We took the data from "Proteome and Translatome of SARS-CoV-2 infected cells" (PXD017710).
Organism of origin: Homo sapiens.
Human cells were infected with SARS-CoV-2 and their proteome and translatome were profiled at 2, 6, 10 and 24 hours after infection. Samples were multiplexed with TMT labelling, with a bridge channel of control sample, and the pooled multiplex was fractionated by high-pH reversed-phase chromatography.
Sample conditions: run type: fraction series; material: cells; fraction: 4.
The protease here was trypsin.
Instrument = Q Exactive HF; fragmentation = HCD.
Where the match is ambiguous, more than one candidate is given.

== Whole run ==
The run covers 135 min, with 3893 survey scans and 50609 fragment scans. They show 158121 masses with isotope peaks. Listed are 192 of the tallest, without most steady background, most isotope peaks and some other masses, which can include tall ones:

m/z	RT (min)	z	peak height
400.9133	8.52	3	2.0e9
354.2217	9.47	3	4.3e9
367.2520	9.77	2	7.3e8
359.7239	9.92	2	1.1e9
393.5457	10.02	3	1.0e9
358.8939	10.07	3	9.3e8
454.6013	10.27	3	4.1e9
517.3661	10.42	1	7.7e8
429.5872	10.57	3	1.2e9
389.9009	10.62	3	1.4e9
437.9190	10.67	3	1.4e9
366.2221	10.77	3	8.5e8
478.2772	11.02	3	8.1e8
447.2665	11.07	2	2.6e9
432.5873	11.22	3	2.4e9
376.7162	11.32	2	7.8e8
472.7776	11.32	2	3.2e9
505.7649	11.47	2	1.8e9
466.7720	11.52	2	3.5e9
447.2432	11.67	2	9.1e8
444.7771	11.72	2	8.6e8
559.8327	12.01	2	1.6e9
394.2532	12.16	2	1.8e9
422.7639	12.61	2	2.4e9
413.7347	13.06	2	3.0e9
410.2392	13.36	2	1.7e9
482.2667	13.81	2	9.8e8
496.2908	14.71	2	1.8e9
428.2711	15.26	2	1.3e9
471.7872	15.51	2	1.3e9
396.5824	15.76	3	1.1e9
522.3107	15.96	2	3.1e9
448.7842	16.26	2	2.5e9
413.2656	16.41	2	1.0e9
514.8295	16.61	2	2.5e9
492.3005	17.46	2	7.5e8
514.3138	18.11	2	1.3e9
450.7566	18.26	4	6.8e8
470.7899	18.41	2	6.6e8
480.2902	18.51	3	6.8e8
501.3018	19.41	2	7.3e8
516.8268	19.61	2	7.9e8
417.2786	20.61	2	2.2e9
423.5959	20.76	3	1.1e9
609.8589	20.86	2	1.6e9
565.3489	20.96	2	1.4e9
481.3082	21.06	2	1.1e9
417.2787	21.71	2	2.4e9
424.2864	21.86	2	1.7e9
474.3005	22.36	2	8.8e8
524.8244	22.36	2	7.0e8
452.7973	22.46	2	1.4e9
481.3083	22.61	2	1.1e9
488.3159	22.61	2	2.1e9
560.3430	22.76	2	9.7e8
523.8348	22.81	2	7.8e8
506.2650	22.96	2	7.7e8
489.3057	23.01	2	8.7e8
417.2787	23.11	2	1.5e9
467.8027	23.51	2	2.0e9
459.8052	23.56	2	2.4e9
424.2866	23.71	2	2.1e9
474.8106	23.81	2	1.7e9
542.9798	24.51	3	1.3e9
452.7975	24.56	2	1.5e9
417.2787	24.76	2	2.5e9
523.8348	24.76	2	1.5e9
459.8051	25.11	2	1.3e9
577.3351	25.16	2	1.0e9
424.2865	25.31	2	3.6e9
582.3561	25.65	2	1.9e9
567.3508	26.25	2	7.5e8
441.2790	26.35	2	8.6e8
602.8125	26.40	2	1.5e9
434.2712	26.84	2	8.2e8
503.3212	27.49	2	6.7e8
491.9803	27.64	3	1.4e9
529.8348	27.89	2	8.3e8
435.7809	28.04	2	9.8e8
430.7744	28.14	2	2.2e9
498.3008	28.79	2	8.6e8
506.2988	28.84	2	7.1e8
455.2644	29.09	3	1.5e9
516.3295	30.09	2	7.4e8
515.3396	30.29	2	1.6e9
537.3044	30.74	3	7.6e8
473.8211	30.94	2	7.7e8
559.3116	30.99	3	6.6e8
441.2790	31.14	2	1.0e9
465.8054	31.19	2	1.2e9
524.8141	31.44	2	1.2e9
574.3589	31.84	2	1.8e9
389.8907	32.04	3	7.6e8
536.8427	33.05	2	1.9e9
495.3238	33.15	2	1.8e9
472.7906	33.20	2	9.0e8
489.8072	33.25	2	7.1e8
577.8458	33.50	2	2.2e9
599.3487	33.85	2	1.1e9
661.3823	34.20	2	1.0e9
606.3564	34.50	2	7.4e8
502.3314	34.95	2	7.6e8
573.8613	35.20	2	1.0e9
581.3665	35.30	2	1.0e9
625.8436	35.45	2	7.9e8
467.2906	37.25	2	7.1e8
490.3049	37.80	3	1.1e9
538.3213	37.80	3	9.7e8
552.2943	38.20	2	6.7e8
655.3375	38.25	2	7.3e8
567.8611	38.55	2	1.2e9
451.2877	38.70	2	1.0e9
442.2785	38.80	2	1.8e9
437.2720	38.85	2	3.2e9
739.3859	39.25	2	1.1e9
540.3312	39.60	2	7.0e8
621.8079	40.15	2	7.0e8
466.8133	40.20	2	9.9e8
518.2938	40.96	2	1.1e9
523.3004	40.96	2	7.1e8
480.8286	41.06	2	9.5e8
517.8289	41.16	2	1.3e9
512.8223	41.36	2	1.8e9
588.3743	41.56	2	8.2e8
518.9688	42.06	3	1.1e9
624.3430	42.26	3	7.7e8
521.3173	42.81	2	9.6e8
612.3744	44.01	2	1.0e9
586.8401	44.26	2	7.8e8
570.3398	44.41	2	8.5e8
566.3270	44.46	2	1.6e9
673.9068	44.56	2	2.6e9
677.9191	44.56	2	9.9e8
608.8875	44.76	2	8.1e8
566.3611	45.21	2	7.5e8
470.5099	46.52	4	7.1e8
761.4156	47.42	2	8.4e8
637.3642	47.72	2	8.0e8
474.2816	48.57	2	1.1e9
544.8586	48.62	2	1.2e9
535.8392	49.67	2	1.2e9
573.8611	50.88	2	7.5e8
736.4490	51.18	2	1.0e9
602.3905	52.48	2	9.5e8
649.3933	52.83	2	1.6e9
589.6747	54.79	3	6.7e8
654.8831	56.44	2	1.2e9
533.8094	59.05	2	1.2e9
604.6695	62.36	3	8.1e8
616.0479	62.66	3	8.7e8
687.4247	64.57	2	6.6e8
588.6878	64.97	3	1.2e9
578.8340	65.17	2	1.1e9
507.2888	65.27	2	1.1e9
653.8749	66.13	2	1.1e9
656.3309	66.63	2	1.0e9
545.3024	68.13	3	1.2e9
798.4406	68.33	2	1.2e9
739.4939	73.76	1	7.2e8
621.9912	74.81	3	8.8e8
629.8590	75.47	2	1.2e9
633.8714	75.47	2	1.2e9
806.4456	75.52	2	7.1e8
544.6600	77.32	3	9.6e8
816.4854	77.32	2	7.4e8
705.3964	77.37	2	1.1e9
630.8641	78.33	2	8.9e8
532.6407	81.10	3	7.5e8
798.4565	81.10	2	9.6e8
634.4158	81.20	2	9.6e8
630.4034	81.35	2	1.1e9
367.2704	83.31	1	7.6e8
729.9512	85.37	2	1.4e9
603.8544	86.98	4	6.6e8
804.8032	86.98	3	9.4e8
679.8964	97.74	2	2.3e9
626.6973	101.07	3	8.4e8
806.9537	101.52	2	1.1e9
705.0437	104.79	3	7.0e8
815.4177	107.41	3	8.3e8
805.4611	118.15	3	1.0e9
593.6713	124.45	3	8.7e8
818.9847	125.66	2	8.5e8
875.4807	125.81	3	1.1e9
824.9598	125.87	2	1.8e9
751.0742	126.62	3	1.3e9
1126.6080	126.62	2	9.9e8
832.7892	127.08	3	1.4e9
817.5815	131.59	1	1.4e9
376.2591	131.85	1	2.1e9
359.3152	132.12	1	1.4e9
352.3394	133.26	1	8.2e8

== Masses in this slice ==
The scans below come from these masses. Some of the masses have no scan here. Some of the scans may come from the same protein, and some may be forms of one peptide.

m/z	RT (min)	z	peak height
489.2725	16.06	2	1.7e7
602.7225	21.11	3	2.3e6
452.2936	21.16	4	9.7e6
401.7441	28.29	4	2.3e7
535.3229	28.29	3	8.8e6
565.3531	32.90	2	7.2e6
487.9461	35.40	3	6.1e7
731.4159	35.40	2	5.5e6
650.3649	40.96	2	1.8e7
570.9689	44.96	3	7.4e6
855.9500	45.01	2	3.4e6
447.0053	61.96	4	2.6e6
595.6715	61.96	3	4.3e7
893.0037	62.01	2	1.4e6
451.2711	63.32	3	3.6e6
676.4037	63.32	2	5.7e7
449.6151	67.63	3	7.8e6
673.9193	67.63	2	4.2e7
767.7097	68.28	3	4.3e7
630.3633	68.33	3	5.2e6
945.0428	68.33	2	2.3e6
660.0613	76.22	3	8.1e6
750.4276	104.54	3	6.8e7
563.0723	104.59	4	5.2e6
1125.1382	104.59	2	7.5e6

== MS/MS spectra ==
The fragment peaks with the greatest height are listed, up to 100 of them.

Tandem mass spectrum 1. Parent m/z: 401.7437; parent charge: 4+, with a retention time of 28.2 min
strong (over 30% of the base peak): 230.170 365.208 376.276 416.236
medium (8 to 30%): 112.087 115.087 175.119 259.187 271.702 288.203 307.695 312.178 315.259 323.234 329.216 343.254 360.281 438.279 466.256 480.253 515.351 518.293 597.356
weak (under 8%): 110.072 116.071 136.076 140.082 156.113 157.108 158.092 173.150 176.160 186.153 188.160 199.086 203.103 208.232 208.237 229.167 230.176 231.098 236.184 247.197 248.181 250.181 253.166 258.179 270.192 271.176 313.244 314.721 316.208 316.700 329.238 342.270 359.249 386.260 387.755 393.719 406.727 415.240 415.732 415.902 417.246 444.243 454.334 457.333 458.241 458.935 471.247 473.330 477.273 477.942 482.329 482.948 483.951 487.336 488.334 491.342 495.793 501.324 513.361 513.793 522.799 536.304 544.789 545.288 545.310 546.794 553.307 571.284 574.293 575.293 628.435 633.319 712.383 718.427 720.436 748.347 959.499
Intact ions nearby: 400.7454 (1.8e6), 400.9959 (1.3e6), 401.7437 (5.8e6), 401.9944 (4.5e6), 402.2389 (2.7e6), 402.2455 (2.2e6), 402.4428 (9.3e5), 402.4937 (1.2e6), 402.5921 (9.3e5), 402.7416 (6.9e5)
Peak identities: [(376.276, "y_1+ +K(+229.16)"), (323.234, "y_3++ +LR"), (387.755, "y_4++ +E"), (438.279, "y_5++ +T"), (495.793, "y_6++ +D"), (553.307, "y_7++ +D"), (343.254, "b_1+ +(+229.16)-L"), (250.181, "b_2++ +R"), (307.695, "b_3++ +D"), (365.208, "b_4++ +D"), (415.732, "b_5++ +T"), (959.499, "b_6+ +E"), (480.253, "b_6++"), (359.249, "y_1-NH3+"), (515.351, "y_2-NH3+"), (258.179, "y_2-NH3++"), (628.435, "y_3-NH3+"), (314.721, "y_3-NH3++"), (544.789, "y_7-NH3++"), (482.329, "b_2-NH3+"), (597.356, "b_3-NH3+"), (712.383, "b_4-NH3+"), (406.727, "b_5-H2O++"), (471.247, "b_6-H2O++"), (315.259, "a_1+"), (112.087, "imm R-NH3"), (230.170, "intact tag")]
Potential peptides:
1. (+229.16)-LRDDTELRK(+229.16) (99%)
Protein: Fumarylacetoacetase (FAH, P16930)

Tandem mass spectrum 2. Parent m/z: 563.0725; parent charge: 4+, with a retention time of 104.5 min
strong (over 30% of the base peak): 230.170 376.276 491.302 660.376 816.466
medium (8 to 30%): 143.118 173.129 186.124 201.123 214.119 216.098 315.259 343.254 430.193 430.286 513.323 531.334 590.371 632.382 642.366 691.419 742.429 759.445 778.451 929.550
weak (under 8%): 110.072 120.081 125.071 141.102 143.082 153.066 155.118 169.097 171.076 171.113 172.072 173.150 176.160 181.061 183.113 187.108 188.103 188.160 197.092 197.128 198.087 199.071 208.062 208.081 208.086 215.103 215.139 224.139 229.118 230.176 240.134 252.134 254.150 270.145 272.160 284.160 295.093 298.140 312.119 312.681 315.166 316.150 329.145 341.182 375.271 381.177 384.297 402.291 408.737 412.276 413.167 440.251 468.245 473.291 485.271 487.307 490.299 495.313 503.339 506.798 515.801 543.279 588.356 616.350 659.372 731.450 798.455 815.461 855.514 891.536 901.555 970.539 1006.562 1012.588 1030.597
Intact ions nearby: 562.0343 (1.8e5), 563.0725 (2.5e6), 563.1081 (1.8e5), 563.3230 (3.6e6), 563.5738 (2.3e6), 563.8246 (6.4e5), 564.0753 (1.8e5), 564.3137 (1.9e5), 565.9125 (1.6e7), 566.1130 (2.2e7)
Peak identities: [(376.276, "y_1+ +K(+229.16)"), (491.302, "y_2+ +D"), (590.371, "y_3+ +V"), (691.419, "y_4+ +T"), (778.451, "y_5+ +S"), (891.536, "y_6+ +L"), (1006.562, "y_7+ +D"), (343.254, "b_1+ +(+229.16)-I"), (430.286, "b_2+ +S"), (531.334, "b_3+ +T"), (660.376, "b_4+ +E"), (759.445, "b_5+ +V"), (816.466, "b_6+ +G"), (929.550, "b_7+ +I"), (1030.597, "b_8+ +T"), (473.291, "y_2-H2O+"), (412.276, "b_2-H2O+"), (513.323, "b_3-H2O+"), (642.366, "b_4-H2O+"), (798.455, "b_6-H2O+"), (1012.588, "b_8-H2O+"), (315.259, "a_1+"), (402.291, "a_2+"), (503.339, "a_3+"), (632.382, "a_4+"), (731.450, "a_5+"), (901.555, "a_7+"), (143.118, "GI-CO internal"), (171.113, "GI internal"), (173.129, "LS-CO internal"), (183.113, "LS-H2O internal"), (186.124, "NV-CO internal"), (187.108, "VD-CO internal"), (188.103, "TN-CO internal"), (197.128, "IT-H2O internal"), (198.087, "TN-H2O internal"), (201.123, "LS internal"), (214.119, "NV internal"), (215.103, "VD internal"), (215.139, "IT internal"), (216.098, "TN internal"), (229.118, "EV internal"), (254.150, "GIT-H2O internal"), (272.160, "GIT internal"), (298.140, "DLS-H2O internal"), (315.166, "TNV internal"), (316.150, "DLS internal"), (329.145, "NVD internal"), (430.193, "TNVD internal"), (230.170, "intact tag")]
Potential peptides:
1. (+229.16)-ISTEVGITNVDLSTVDK(+229.16) (99%)
Protein: Dolichyl-diphosphooligosaccharide--protein glycosyltransferase subunit 2 (RPN2, P04844)

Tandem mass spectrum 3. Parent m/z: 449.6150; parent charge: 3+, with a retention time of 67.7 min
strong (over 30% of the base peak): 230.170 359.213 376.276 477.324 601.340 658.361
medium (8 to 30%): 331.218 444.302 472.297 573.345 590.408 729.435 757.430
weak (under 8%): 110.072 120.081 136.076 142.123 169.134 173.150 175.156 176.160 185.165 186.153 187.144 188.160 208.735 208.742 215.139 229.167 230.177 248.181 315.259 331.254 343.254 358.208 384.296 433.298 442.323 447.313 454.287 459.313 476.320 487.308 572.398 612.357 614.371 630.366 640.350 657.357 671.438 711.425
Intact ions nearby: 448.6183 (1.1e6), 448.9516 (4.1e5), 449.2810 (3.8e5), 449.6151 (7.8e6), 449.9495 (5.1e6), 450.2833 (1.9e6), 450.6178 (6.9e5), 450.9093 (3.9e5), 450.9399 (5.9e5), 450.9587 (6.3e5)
Peak identities: [(376.276, "y_1+ +K(+229.16)"), (477.324, "y_2+ +T"), (590.408, "y_3+ +I"), (359.213, "b_1+ +(+229.16)-E"), (472.297, "b_2+ +L"), (601.340, "b_3+ +E"), (658.361, "b_4+ +G"), (757.430, "b_5+ +V"), (459.313, "y_2-H2O+"), (572.398, "y_3-H2O+"), (454.287, "b_2-H2O+"), (640.350, "b_4-H2O+"), (331.218, "a_1+"), (444.302, "a_2+"), (573.345, "a_3+"), (630.366, "a_4+"), (729.435, "a_5+"), (187.144, "IT-CO internal"), (215.139, "IT internal"), (230.170, "intact tag")]
Potential peptides:
1. (+229.16)-ELEGVITK(+229.16) (99%)
Protein: General vesicular transport factor p115 (USO1, O60763)

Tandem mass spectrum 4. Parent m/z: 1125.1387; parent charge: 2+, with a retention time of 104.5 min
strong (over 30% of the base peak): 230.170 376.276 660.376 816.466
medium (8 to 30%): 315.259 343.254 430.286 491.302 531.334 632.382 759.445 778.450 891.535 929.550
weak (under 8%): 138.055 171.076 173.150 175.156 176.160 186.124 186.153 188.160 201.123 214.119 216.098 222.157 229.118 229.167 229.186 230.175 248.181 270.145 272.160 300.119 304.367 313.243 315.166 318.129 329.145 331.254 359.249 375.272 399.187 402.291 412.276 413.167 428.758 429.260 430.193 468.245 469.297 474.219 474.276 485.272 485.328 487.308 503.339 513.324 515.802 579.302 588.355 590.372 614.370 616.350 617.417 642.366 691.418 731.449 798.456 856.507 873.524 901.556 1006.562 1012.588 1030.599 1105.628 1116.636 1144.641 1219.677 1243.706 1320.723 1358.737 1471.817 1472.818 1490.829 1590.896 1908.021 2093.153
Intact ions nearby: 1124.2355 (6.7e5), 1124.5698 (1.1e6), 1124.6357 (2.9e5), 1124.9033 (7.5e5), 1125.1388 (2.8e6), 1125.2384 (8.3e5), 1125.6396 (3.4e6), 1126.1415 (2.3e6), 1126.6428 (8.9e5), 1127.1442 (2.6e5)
The same neutral mass as scan 2, at another charge and at about the same time. The peaks in common include that scan's b_8+, y_1+, y_2+, y_3+, y_4+, y_5+, y_6+ and y_7+.
Peak identities: [(376.276, "y_1+ +K(+229.16)"), (491.302, "y_2+ +D"), (590.372, "y_3+ +V"), (691.418, "y_4+ +T"), (778.450, "y_5+ +S"), (891.535, "y_6+ +L"), (1006.562, "y_7+ +D"), (1105.628, "y_8+ +V"), (1219.677, "y_9+ +N"), (1320.723, "y_10+ +T"), (1490.829, "y_12+ +GI"), (343.254, "b_1+ +(+229.16)-I"), (430.286, "b_2+ +S"), (531.334, "b_3+ +T"), (660.376, "b_4+ +E"), (759.445, "b_5+ +V"), (816.466, "b_6+ +G"), (929.550, "b_7+ +I"), (1030.599, "b_8+ +T"), (1144.641, "b_9+ +N"), (1243.706, "b_10+ +V"), (1358.737, "b_11+ +D"), (1471.817, "b_12+ +L"), (359.249, "y_1-NH3+"), (474.276, "y_2-NH3+"), (873.524, "y_6-H2O+"), (1472.818, "y_12-H2O+"), (412.276, "b_2-H2O+"), (513.324, "b_3-H2O+"), (642.366, "b_4-H2O+"), (798.456, "b_6-H2O+"), (1012.588, "b_8-H2O+"), (315.259, "a_1+"), (402.291, "a_2+"), (503.339, "a_3+"), (632.382, "a_4+"), (731.449, "a_5+"), (901.556, "a_7+"), (186.124, "NV-CO internal"), (201.123, "LS internal"), (214.119, "NV internal"), (216.098, "TN internal"), (229.118, "EV internal"), (272.160, "GIT internal"), (300.119, "STE-H2O internal"), (315.166, "TNV internal"), (318.129, "STE internal"), (329.145, "NVD internal"), (430.193, "TNVD internal"), (230.170, "intact tag")]
Potential peptides:
1. (+229.16)-ISTEVGITNVDLSTVDK(+229.16) (99%)
Protein: Dolichyl-diphosphooligosaccharide--protein glycosyltransferase subunit 2 (RPN2, P04844)

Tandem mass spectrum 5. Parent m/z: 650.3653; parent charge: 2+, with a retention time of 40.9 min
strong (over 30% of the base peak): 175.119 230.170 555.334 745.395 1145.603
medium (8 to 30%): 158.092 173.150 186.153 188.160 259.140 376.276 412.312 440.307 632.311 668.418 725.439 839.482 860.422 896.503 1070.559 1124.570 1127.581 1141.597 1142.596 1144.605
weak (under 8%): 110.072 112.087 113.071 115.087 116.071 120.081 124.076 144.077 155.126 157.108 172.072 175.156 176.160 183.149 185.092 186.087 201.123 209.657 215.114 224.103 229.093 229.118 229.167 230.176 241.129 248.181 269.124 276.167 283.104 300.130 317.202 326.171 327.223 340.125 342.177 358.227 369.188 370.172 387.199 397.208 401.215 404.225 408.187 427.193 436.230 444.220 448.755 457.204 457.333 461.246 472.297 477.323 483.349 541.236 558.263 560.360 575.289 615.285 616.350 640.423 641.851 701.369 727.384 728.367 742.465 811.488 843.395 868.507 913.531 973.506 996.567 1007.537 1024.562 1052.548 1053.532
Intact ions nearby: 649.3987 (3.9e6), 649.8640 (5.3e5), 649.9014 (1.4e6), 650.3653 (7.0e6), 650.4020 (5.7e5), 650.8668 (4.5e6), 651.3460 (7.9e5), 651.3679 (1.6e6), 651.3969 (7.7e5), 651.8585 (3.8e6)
Peak identities: [(175.119, "y_1+ +R"), (276.167, "y_2+ +T"), (404.225, "y_3+ +Q"), (461.246, "y_4+ +G"), (575.289, "y_5+ +N"), (632.311, "y_6+ +G"), (745.395, "y_7+ +L"), (860.422, "y_8+ +D"), (973.506, "y_9+ +I"), (327.223, "b_1+ +(+229.16)-P"), (440.307, "b_2+ +I"), (555.334, "b_3+ +D"), (668.418, "b_4+ +L"), (725.439, "b_5+ +G"), (839.482, "b_6+ +N"), (896.503, "b_7+ +G"), (1024.562, "b_8+ +Q"), (157.108, "y_1-H2O+"), (158.092, "y_1-NH3+"), (259.140, "y_2-NH3+"), (387.199, "y_3-NH3+"), (444.220, "y_4-NH3+"), (558.263, "y_5-NH3+"), (615.285, "y_6-NH3+"), (727.384, "y_7-H2O+"), (728.367, "y_7-NH3+"), (843.395, "y_8-NH3+"), (1007.537, "b_8-NH3+"), (412.312, "a_2+"), (640.423, "a_4+"), (811.488, "a_6+"), (868.507, "a_7+"), (996.567, "a_8+"), (641.851, "precursor-NH3++"), (144.077, "GN-CO internal"), (172.072, "GN internal"), (186.087, "GQ internal"), (201.123, "ID-CO internal"), (229.093, "GNG internal"), (229.118, "ID internal"), (300.130, "NGQ internal"), (342.177, "LGNG internal"), (112.087, "imm R-NH3"), (230.170, "intact tag")]
Potential peptides:
1. (+229.16)-PIDLGNGQTR (99%)
Protein: Fumarylacetoacetase (FAH, P16930)

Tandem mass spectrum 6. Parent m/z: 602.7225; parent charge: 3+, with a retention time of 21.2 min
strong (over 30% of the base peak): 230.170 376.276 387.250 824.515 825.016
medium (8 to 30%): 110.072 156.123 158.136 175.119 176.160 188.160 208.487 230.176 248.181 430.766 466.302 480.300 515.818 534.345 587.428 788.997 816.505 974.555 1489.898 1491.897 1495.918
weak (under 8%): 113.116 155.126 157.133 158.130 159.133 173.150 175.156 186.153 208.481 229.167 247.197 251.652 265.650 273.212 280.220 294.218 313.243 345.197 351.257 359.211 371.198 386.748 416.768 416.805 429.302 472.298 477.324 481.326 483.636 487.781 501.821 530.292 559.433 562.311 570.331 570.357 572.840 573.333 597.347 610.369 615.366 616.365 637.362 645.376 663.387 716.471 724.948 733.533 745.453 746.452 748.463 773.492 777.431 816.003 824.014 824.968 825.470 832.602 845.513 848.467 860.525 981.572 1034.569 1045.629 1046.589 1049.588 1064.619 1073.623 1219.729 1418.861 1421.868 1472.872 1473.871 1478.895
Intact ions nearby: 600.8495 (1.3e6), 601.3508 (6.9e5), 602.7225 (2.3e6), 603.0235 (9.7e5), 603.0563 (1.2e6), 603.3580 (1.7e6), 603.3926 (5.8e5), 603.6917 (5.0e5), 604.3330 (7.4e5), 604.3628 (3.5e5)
Peak identities: [(376.276, "y_1+ +K(+229.16)"), (733.533, "y_2+ +K(+229.16)"), (832.602, "y_3+ +V"), (416.805, "y_3++"), (481.326, "y_4++ +E"), (1219.729, "y_6+ +EE"), (610.369, "y_6++"), (587.428, "b_1+ +(+229.16)-K(+229.16)"), (294.218, "b_1++"), (716.471, "b_2+ +E"), (845.513, "b_3+ +E"), (974.555, "b_4+ +E"), (487.781, "b_4++"), (1073.623, "b_5+ +V"), (559.433, "a_1+"), (1045.629, "a_5+"), (230.170, "intact tag")]
Potential peptides:
1. (+229.16)-K(+229.16)EEEVK(+229.16)K(+229.16) (90%)
Protein: General vesicular transport factor p115 (USO1, O60763)

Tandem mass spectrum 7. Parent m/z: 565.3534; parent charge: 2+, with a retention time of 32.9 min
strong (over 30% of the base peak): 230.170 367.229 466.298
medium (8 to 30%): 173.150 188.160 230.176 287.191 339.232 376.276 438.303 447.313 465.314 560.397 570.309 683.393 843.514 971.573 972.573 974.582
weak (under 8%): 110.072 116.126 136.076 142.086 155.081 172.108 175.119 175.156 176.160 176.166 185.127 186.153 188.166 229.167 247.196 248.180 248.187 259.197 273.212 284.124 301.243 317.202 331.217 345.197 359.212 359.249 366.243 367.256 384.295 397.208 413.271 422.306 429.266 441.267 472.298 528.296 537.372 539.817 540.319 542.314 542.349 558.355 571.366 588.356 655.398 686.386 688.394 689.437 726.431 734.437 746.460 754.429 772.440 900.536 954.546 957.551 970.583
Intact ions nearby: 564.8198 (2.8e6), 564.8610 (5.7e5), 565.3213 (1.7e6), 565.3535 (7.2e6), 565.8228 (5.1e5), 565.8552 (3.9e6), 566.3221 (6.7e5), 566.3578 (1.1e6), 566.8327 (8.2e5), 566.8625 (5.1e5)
Peak identities: [(376.276, "y_1+ +K(+229.16)"), (447.313, "y_2+ +A"), (560.397, "y_3+ +L"), (689.437, "y_4+ +E"), (746.460, "y_5+ +G"), (843.514, "y_6+ +P"), (287.191, "b_1+ +(+229.16)-G"), (441.267, "b_3+ +PG"), (570.309, "b_4+ +E"), (683.393, "b_5+ +L"), (754.429, "b_6+ +A"), (359.249, "y_1-NH3+"), (259.197, "a_1+"), (413.271, "a_3+"), (542.314, "a_4+"), (655.398, "a_5+"), (726.431, "a_6+"), (230.170, "intact tag")]
Potential peptides:
1. (+229.16)-GPGELAK(+229.16) (99%)
Protein: Endonuclease G, mitochondrial (ENDOG, Q14249)

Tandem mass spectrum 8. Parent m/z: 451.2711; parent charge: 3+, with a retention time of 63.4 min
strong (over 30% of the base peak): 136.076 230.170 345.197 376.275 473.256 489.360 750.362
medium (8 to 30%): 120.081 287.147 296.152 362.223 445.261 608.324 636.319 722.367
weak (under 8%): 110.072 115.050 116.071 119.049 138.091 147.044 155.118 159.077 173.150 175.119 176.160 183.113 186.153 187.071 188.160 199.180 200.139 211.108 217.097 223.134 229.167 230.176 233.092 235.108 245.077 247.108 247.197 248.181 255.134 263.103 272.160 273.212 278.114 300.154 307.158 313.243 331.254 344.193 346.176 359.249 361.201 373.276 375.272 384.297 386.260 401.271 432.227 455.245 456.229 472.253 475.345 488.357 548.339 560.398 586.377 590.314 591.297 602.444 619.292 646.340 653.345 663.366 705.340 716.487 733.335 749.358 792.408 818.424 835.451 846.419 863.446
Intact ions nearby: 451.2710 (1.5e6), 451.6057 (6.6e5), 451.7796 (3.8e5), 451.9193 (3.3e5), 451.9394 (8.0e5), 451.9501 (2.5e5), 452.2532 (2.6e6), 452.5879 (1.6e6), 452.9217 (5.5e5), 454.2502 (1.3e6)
Peak identities: [(376.275, "y_1+ +K(+229.16)"), (489.360, "y_2+ +L"), (602.444, "y_3+ +L"), (716.487, "y_4+ +N"), (345.197, "b_1+ +(+229.16)-D"), (473.256, "b_2+ +Q"), (636.319, "b_3+ +Y"), (750.362, "b_4+ +N"), (863.446, "b_5+ +L"), (359.249, "y_1-NH3+"), (455.245, "b_2-H2O+"), (456.229, "b_2-NH3+"), (619.292, "b_3-NH3+"), (733.335, "b_4-NH3+"), (846.419, "b_5-NH3+"), (608.324, "a_3+"), (722.367, "a_4+"), (835.451, "a_5+"), (278.114, "YN internal"), (136.076, "imm Y"), (230.170, "intact tag")]
Potential peptides:
1. (+229.16)-DQYNLLK(+229.16) (99%)
Protein: General vesicular transport factor p115 (USO1, O60763)

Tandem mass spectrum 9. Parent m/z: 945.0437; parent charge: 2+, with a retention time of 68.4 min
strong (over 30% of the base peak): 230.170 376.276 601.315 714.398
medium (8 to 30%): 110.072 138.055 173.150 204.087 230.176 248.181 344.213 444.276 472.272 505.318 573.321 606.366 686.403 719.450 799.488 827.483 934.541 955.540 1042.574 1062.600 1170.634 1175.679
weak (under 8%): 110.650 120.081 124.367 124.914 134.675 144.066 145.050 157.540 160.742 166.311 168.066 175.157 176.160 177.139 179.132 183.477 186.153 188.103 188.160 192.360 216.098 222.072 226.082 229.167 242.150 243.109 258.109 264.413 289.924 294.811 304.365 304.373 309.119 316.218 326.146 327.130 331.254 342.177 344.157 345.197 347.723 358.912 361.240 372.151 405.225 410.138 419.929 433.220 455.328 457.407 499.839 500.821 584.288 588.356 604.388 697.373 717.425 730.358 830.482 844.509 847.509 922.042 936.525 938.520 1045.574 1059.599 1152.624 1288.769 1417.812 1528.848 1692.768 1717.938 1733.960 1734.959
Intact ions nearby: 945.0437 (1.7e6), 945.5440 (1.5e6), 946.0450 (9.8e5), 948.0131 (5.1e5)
Peak identities: [(376.276, "y_1+ +K(+229.16)"), (505.318, "y_2+ +E"), (606.366, "y_3+ +T"), (719.450, "y_4+ +L"), (847.509, "y_5+ +Q"), (934.541, "y_6+ +S"), (1062.600, "y_7+ +Q"), (1175.679, "y_8+ +L"), (1288.769, "y_9+ +L"), (1417.812, "y_10+ +E"), (344.213, "b_1+ +(+229.16)-N"), (472.272, "b_2+ +Q"), (601.315, "b_3+ +E"), (714.398, "b_4+ +L"), (827.483, "b_5+ +L"), (955.540, "b_6+ +Q"), (1042.574, "b_7+ +S"), (1170.634, "b_8+ +Q"), (588.356, "y_3-H2O+"), (830.482, "y_5-NH3+"), (1045.574, "y_7-NH3+"), (1528.848, "y_11-NH3+"), (584.288, "b_3-NH3+"), (697.373, "b_4-NH3+"), (938.520, "b_6-NH3+"), (1152.624, "b_8-H2O+"), (316.218, "a_1+"), (444.276, "a_2+"), (573.321, "a_3+"), (686.403, "a_4+"), (799.488, "a_5+"), (936.525, "precursor-NH3++"), (188.103, "QS-CO internal"), (216.098, "QS internal"), (242.150, "LQ internal"), (258.109, "QE internal"), (326.146, "QSQ-H2O internal"), (344.157, "QSQ internal"), (230.170, "intact tag")]
Potential peptides:
1. (+229.16)-NQELLQSQLTEK(+229.16) (99%)
Protein: General vesicular transport factor p115 (USO1, O60763)

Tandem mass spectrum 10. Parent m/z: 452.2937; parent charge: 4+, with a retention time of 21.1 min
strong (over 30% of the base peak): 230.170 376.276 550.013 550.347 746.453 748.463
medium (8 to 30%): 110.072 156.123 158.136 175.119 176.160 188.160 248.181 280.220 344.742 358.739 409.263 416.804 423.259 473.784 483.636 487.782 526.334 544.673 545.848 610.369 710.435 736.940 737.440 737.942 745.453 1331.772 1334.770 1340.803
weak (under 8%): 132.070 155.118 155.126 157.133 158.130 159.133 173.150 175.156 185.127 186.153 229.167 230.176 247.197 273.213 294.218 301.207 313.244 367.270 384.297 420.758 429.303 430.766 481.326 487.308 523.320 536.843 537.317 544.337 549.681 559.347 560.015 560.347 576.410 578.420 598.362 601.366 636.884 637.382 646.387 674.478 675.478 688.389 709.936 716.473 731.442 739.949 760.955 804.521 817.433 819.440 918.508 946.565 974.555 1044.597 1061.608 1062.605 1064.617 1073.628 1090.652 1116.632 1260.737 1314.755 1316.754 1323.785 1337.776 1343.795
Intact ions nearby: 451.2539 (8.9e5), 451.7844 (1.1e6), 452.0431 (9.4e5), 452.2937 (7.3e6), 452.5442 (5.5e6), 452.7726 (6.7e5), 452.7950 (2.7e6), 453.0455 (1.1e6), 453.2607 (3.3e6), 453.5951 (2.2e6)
Same neutral mass as scan 6, at another charge and at about the same time. Recurring here: scan 6's b_2+, b_4+, b_4++, b_5+, y_1+, y_3++, y_4++ and y_6++.
Peak identities: [(376.276, "y_1+ +K(+229.16)"), (367.270, "y_2++ +K(+229.16)"), (416.804, "y_3++ +V"), (481.326, "y_4++ +E"), (545.848, "y_5++ +E"), (610.369, "y_6++ +E"), (294.218, "b_1++ +(+229.16)-K(+229.16)"), (716.473, "b_2+ +E"), (358.739, "b_2++"), (423.259, "b_3++ +E"), (974.555, "b_4+ +E"), (487.782, "b_4++"), (1073.628, "b_5+ +V"), (537.317, "b_5++"), (536.843, "y_5-H2O++"), (601.366, "y_6-H2O++"), (946.565, "a_4+"), (230.170, "intact tag")]
Potential peptides:
1. (+229.16)-K(+229.16)EEEVK(+229.16)K(+229.16) (90%)
Protein: General vesicular transport factor p115 (USO1, O60763)

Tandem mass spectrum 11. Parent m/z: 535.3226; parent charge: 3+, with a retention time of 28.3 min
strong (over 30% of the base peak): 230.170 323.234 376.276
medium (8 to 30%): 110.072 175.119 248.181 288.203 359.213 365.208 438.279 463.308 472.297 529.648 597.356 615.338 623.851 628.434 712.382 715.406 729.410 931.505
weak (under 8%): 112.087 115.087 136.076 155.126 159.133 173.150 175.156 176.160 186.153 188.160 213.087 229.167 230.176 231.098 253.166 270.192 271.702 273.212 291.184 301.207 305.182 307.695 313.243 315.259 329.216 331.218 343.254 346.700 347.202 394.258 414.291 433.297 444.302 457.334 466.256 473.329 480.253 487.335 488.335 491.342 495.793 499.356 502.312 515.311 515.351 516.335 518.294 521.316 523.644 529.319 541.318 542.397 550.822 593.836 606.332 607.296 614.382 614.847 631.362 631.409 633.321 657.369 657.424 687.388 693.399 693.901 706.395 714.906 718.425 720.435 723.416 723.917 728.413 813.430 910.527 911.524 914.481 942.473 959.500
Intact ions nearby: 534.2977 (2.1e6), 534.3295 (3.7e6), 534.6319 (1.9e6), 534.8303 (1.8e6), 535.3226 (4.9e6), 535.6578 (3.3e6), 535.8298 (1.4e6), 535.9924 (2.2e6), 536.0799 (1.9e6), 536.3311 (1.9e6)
The same neutral mass as scan 1, in a different charge state and at about the same time. Recurring here: scan 1's b_3++, b_4++, b_6+, b_6++, y_1+, y_3++, y_5++ and y_6++.
Peak identities: [(376.276, "y_1+ +K(+229.16)"), (323.234, "y_3++ +LR"), (438.279, "y_5++ +TE"), (495.793, "y_6++ +D"), (631.362, "y_8++ +RD"), (343.254, "b_1+ +(+229.16)-L"), (499.356, "b_2+ +R"), (614.382, "b_3+ +D"), (307.695, "b_3++"), (729.410, "b_4+ +D"), (365.208, "b_4++"), (959.500, "b_6+ +TE"), (480.253, "b_6++"), (614.847, "b_8++ +LR"), (515.351, "y_2-NH3+"), (628.434, "y_3-NH3+"), (597.356, "b_3-NH3+"), (712.382, "b_4-NH3+"), (813.430, "b_5-NH3+"), (942.473, "b_6-NH3+"), (606.332, "b_8-NH3++"), (315.259, "a_1+"), (931.505, "a_6+"), (529.319, "precursor-H2O+++"), (529.648, "precursor-NH3+++"), (112.087, "imm R-NH3"), (230.170, "intact tag")]
Potential peptides:
1. (+229.16)-LRDDTELRK(+229.16) (99%)
Protein: Fumarylacetoacetase (FAH, P16930)

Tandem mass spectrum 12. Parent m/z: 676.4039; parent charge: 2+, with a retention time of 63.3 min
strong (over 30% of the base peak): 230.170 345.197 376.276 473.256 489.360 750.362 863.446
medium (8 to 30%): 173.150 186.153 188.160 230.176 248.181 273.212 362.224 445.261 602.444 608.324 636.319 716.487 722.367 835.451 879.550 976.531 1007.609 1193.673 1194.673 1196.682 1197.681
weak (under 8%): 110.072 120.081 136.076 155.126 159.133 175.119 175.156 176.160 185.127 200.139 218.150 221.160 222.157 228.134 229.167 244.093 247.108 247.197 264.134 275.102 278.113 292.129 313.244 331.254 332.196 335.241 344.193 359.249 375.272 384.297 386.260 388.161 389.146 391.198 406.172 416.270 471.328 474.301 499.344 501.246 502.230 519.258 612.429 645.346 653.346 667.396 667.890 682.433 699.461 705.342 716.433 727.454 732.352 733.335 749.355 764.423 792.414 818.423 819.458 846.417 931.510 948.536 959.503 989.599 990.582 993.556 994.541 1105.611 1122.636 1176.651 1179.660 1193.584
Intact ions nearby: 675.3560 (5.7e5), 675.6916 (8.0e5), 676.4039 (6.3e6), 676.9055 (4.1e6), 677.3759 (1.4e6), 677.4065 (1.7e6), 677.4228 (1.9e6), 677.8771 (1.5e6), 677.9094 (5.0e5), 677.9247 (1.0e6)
Same neutral mass as scan 8, in a different charge state and at about the same time. Recurring here: that scan's b_2+, b_3+, b_4+, b_5+, y_1+, y_2+, y_3+ and y_4+.
Peak identities: [(376.276, "y_1+ +K(+229.16)"), (489.360, "y_2+ +L"), (602.444, "y_3+ +L"), (716.487, "y_4+ +N"), (879.550, "y_5+ +Y"), (1007.609, "y_6+ +Q"), (345.197, "b_1+ +(+229.16)-D"), (473.256, "b_2+ +Q"), (636.319, "b_3+ +Y"), (750.362, "b_4+ +N"), (863.446, "b_5+ +L"), (976.531, "b_6+ +L"), (359.249, "y_1-NH3+"), (699.461, "y_4-NH3+"), (990.582, "y_6-NH3+"), (732.352, "b_4-H2O+"), (733.335, "b_4-NH3+"), (846.417, "b_5-NH3+"), (959.503, "b_6-NH3+"), (445.261, "a_2+"), (608.324, "a_3+"), (722.367, "a_4+"), (835.451, "a_5+"), (948.536, "a_6+"), (667.396, "precursor-H2O++"), (667.890, "precursor-NH3++"), (200.139, "NL-CO internal"), (228.134, "NL internal"), (264.134, "QY-CO internal"), (278.113, "YN internal"), (292.129, "QY internal"), (391.198, "YNL internal"), (406.172, "QYN internal"), (519.258, "QYNL internal"), (136.076, "imm Y"), (230.170, "intact tag")]
Potential peptides:
1. (+229.16)-DQYNLLK(+229.16) (99%)
Protein: General vesicular transport factor p115 (USO1, O60763)

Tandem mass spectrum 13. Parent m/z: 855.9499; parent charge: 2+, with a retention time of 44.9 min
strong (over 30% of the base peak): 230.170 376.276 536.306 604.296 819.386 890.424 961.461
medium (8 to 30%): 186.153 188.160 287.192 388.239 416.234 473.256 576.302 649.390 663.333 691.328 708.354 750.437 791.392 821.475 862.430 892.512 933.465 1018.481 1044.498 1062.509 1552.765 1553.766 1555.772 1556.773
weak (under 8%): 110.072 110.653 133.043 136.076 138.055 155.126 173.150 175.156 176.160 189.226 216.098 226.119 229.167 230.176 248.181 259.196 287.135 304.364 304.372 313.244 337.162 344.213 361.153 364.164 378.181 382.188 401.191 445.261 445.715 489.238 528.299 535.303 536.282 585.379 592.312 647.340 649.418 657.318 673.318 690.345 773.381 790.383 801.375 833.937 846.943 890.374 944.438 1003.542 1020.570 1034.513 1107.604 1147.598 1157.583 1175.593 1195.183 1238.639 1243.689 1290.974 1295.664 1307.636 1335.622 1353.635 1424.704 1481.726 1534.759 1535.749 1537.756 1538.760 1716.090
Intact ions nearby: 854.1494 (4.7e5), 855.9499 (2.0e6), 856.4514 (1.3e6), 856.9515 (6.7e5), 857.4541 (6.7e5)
Peak identities: [(376.276, "y_1+ +K(+229.16)"), (536.306, "y_2+ +C(+57.02)"), (649.390, "y_3+ +I"), (750.437, "y_4+ +T"), (821.475, "y_5+ +A"), (892.512, "y_6+ +A"), (1020.570, "y_7+ +Q"), (1107.604, "y_8+ +S"), (1238.639, "y_9+ +M"), (1295.664, "y_10+ +G"), (1424.704, "y_11+ +E"), (287.192, "b_1+ +(+229.16)-G"), (416.234, "b_2+ +E"), (473.256, "b_3+ +G"), (604.296, "b_4+ +M"), (691.328, "b_5+ +S"), (819.386, "b_6+ +Q"), (890.424, "b_7+ +A"), (961.461, "b_8+ +A"), (1062.509, "b_9+ +T"), (1175.593, "b_10+ +I"), (1335.622, "b_11+ +C(+57.02)"), (1003.542, "y_7-NH3+"), (673.318, "b_5-H2O+"), (801.375, "b_6-H2O+"), (944.438, "b_8-NH3+"), (1044.498, "b_9-H2O+"), (1157.583, "b_10-H2O+"), (259.196, "a_1+"), (388.239, "a_2+"), (445.261, "a_3+"), (576.302, "a_4+"), (663.333, "a_5+"), (791.392, "a_6+"), (862.430, "a_7+"), (933.465, "a_8+"), (1034.513, "a_9+"), (1147.598, "a_10+"), (1307.636, "a_11+"), (846.943, "precursor-H2O++"), (216.098, "SQ internal"), (287.135, "SQA internal"), (133.043, "imm C(cam)"), (230.170, "intact tag")]
Potential peptides:
1. (+229.16)-GEGMSQAATIC(+57.02)K(+229.16) (99%)
Protein: Fumarylacetoacetase (FAH, P16930)

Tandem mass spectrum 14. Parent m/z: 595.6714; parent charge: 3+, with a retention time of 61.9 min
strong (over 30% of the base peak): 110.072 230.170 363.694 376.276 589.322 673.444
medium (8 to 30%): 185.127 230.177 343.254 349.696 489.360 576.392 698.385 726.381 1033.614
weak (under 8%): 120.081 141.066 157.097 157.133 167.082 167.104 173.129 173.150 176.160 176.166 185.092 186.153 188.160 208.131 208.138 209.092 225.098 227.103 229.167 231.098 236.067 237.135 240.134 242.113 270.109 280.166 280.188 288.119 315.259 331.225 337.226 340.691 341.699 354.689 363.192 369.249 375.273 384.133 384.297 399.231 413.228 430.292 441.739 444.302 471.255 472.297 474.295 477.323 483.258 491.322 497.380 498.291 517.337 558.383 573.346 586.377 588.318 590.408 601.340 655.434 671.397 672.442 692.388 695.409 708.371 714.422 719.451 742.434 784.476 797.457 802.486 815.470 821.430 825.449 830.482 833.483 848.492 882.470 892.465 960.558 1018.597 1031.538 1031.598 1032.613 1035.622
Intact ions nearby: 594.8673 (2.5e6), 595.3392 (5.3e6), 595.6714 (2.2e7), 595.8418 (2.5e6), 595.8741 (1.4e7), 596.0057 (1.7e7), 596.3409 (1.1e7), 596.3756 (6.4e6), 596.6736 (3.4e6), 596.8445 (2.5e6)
Peak identities: [(376.276, "y_1+ +K(+229.16)"), (489.360, "y_2+ +I"), (576.392, "y_3+ +S"), (673.444, "y_4+ +P"), (337.226, "y_4++"), (802.486, "y_5+ +E"), (960.558, "y_7+ +GT"), (343.254, "b_1+ +(+229.16)-L"), (474.295, "b_2+ +M"), (589.322, "b_3+ +D"), (726.381, "b_4+ +H"), (363.694, "b_4++"), (825.449, "b_5+ +V"), (413.228, "b_5++"), (882.470, "b_6+ +G"), (441.739, "b_6++"), (558.383, "y_3-H2O+"), (280.188, "y_3-NH3++"), (655.434, "y_4-H2O+"), (784.476, "y_5-H2O+"), (708.371, "b_4-H2O+"), (354.689, "b_4-H2O++"), (483.258, "b_7-H2O++"), (315.259, "a_1+"), (698.385, "a_4+"), (797.457, "a_5+"), (157.097, "VG internal"), (167.082, "PS-H2O internal"), (185.092, "PS internal"), (209.092, "EP-H2O internal"), (227.103, "EP internal"), (231.098, "TE internal"), (237.135, "HV internal"), (270.109, "GTE-H2O internal"), (288.119, "GTE internal"), (384.133, "MDH internal"), (110.072, "imm H"), (230.170, "intact tag")]
Potential peptides:
1. (+229.16)-LMDHVGTEPSIK(+229.16) (99%)
Protein: Dolichyl-diphosphooligosaccharide--protein glycosyltransferase subunit 2 (RPN2, P04844)

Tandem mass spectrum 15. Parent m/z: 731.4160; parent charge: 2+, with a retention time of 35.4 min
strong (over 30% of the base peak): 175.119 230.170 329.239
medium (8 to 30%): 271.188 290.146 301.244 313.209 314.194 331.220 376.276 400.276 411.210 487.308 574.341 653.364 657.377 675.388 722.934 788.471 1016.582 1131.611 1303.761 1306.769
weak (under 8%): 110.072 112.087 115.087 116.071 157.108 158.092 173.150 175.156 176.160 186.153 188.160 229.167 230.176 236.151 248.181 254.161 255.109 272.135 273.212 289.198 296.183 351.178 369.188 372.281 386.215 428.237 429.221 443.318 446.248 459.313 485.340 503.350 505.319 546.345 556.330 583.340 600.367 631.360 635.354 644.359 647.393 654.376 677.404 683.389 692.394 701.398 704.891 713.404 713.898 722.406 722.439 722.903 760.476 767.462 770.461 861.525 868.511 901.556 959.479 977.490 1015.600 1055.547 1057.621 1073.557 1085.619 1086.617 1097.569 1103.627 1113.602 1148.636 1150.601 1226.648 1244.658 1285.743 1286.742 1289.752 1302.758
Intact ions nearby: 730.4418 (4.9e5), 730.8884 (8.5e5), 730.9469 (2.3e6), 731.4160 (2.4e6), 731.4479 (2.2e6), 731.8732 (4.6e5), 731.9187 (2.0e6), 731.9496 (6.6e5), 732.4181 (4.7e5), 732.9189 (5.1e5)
Peak identities: [(175.119, "y_1+ +R"), (331.220, "y_2+ +R"), (446.248, "y_3+ +D"), (329.239, "b_1+ +(+229.16)-V"), (400.276, "b_2+ +A"), (487.308, "b_3+ +S"), (574.341, "b_4+ +S"), (675.388, "b_5+ +T"), (788.471, "b_6+ +L"), (901.556, "b_7+ +L"), (1016.582, "b_8+ +D"), (1131.611, "b_9+ +D"), (644.359, "b_10++ +R"), (157.108, "y_1-H2O+"), (158.092, "y_1-NH3+"), (313.209, "y_2-H2O+"), (314.194, "y_2-NH3+"), (428.237, "y_3-H2O+"), (429.221, "y_3-NH3+"), (556.330, "b_4-H2O+"), (657.377, "b_5-H2O+"), (770.461, "b_6-H2O+"), (1113.602, "b_9-H2O+"), (635.354, "b_10-H2O++"), (301.244, "a_1+"), (372.281, "a_2+"), (459.313, "a_3+"), (546.345, "a_4+"), (647.393, "a_5+"), (760.476, "a_6+"), (722.406, "precursor-H2O++"), (722.903, "precursor-NH3++"), (272.135, "DR internal"), (112.087, "imm R-NH3"), (230.170, "intact tag")]
Potential peptides:
1. (+229.16)-VASSTLLDDRR (99%)
Protein: General vesicular transport factor p115 (USO1, O60763)

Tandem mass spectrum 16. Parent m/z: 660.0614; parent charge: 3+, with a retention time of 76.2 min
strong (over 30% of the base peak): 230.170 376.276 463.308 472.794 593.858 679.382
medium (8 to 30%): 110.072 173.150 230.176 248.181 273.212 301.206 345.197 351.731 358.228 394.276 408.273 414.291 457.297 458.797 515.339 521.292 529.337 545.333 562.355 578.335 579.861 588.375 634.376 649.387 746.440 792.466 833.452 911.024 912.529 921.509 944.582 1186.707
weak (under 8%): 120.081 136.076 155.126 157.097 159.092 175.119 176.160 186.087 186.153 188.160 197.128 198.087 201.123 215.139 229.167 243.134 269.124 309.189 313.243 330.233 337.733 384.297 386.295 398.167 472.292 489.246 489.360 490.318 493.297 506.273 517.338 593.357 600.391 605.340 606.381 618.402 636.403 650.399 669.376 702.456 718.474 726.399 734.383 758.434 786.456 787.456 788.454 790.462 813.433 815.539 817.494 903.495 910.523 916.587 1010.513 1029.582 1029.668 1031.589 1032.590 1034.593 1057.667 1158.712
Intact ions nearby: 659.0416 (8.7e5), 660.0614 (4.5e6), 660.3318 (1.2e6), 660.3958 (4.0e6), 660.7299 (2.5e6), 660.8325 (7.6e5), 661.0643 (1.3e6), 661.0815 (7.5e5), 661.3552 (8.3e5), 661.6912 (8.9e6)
Peak identities: [(376.276, "y_1+ +K(+229.16)"), (463.308, "y_2+ +S"), (578.335, "y_3+ +D"), (679.382, "y_4+ +T"), (792.466, "y_5+ +I"), (921.509, "y_6+ +E"), (1034.593, "y_7+ +L"), (817.494, "y_10++ +K(+229.16)LE"), (545.333, "y_10+++"), (345.197, "b_1+ +(+229.16)-D"), (702.456, "b_2+ +K(+229.16)"), (351.731, "b_2++"), (815.539, "b_3+ +L"), (408.273, "b_3++"), (944.582, "b_4+ +E"), (472.794, "b_4++"), (1057.667, "b_5+ +L"), (529.337, "b_5++"), (1186.707, "b_6+ +E"), (593.858, "b_6++"), (650.399, "b_7++ +I"), (758.434, "b_9++ +TD"), (903.495, "y_6-H2O+"), (916.587, "a_4+"), (1029.668, "a_5+"), (1158.712, "a_6+"), (600.391, "K(+229.16)LE internal"), (230.170, "intact tag")]
Potential peptides:
1. (+229.16)-DK(+229.16)LELEITDSK(+229.16) (99%)
Protein: General vesicular transport factor p115 (USO1, O60763)

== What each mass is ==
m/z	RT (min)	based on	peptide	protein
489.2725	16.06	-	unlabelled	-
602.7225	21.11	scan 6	(+229.16)-K(+229.16)EEEVK(+229.16)K(+229.16)	USO1
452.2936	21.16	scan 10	(+229.16)-K(+229.16)EEEVK(+229.16)K(+229.16)	USO1
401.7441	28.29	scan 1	(+229.16)-LRDDTELRK(+229.16)	FAH
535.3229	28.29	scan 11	(+229.16)-LRDDTELRK(+229.16)	FAH
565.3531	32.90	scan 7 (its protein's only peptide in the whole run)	(+229.16)-GPGELAK(+229.16)	ENDOG (rests on one peptide)
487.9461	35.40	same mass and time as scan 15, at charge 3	(+229.16)-VASSTLLDDRR	USO1
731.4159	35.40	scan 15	(+229.16)-VASSTLLDDRR	USO1
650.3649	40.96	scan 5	(+229.16)-PIDLGNGQTR	FAH
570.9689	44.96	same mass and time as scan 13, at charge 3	(+229.16)-GEGMSQAATIC(+57.02)K(+229.16)	FAH
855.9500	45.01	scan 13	(+229.16)-GEGMSQAATIC(+57.02)K(+229.16)	FAH
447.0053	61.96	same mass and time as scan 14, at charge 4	(+229.16)-LMDHVGTEPSIK(+229.16)	RPN2
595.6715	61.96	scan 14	(+229.16)-LMDHVGTEPSIK(+229.16)	RPN2
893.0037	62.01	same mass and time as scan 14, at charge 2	(+229.16)-LMDHVGTEPSIK(+229.16)	RPN2
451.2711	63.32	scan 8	(+229.16)-DQYNLLK(+229.16)	USO1
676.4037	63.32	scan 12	(+229.16)-DQYNLLK(+229.16)	USO1
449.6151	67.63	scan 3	(+229.16)-ELEGVITK(+229.16)	USO1
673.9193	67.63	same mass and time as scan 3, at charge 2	(+229.16)-ELEGVITK(+229.16)	USO1
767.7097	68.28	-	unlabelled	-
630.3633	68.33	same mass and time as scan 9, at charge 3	(+229.16)-NQELLQSQLTEK(+229.16)	USO1
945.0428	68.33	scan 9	(+229.16)-NQELLQSQLTEK(+229.16)	USO1
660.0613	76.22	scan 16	(+229.16)-DK(+229.16)LELEITDSK(+229.16)	USO1
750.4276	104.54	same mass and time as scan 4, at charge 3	(+229.16)-ISTEVGITNVDLSTVDK(+229.16)	RPN2
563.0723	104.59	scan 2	(+229.16)-ISTEVGITNVDLSTVDK(+229.16)	RPN2
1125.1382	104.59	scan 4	(+229.16)-ISTEVGITNVDLSTVDK(+229.16)	RPN2

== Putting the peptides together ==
- Scans 1, 5, 11 and 13: 3 peptides of Fumarylacetoacetase (FAH, P16930). These scans cover residues 96-104, 305-316 and 372-381 of its 419 residues.
- Scans 2, 4 and 14: 2 peptides of Dolichyl-diphosphooligosaccharide--protein glycosyltransferase subunit 2 (RPN2, P04844). These scans cover residues 218-229 and 369-385 of its 631 residues.
- Scans 3, 6, 8, 9, 10, 12, 15 and 16: 6 peptides of General vesicular transport factor p115 (USO1, O60763). These scans cover residues 30-40, 619-626, 637-643, 699-705, 745-756 and 893-903 of its 962 residues.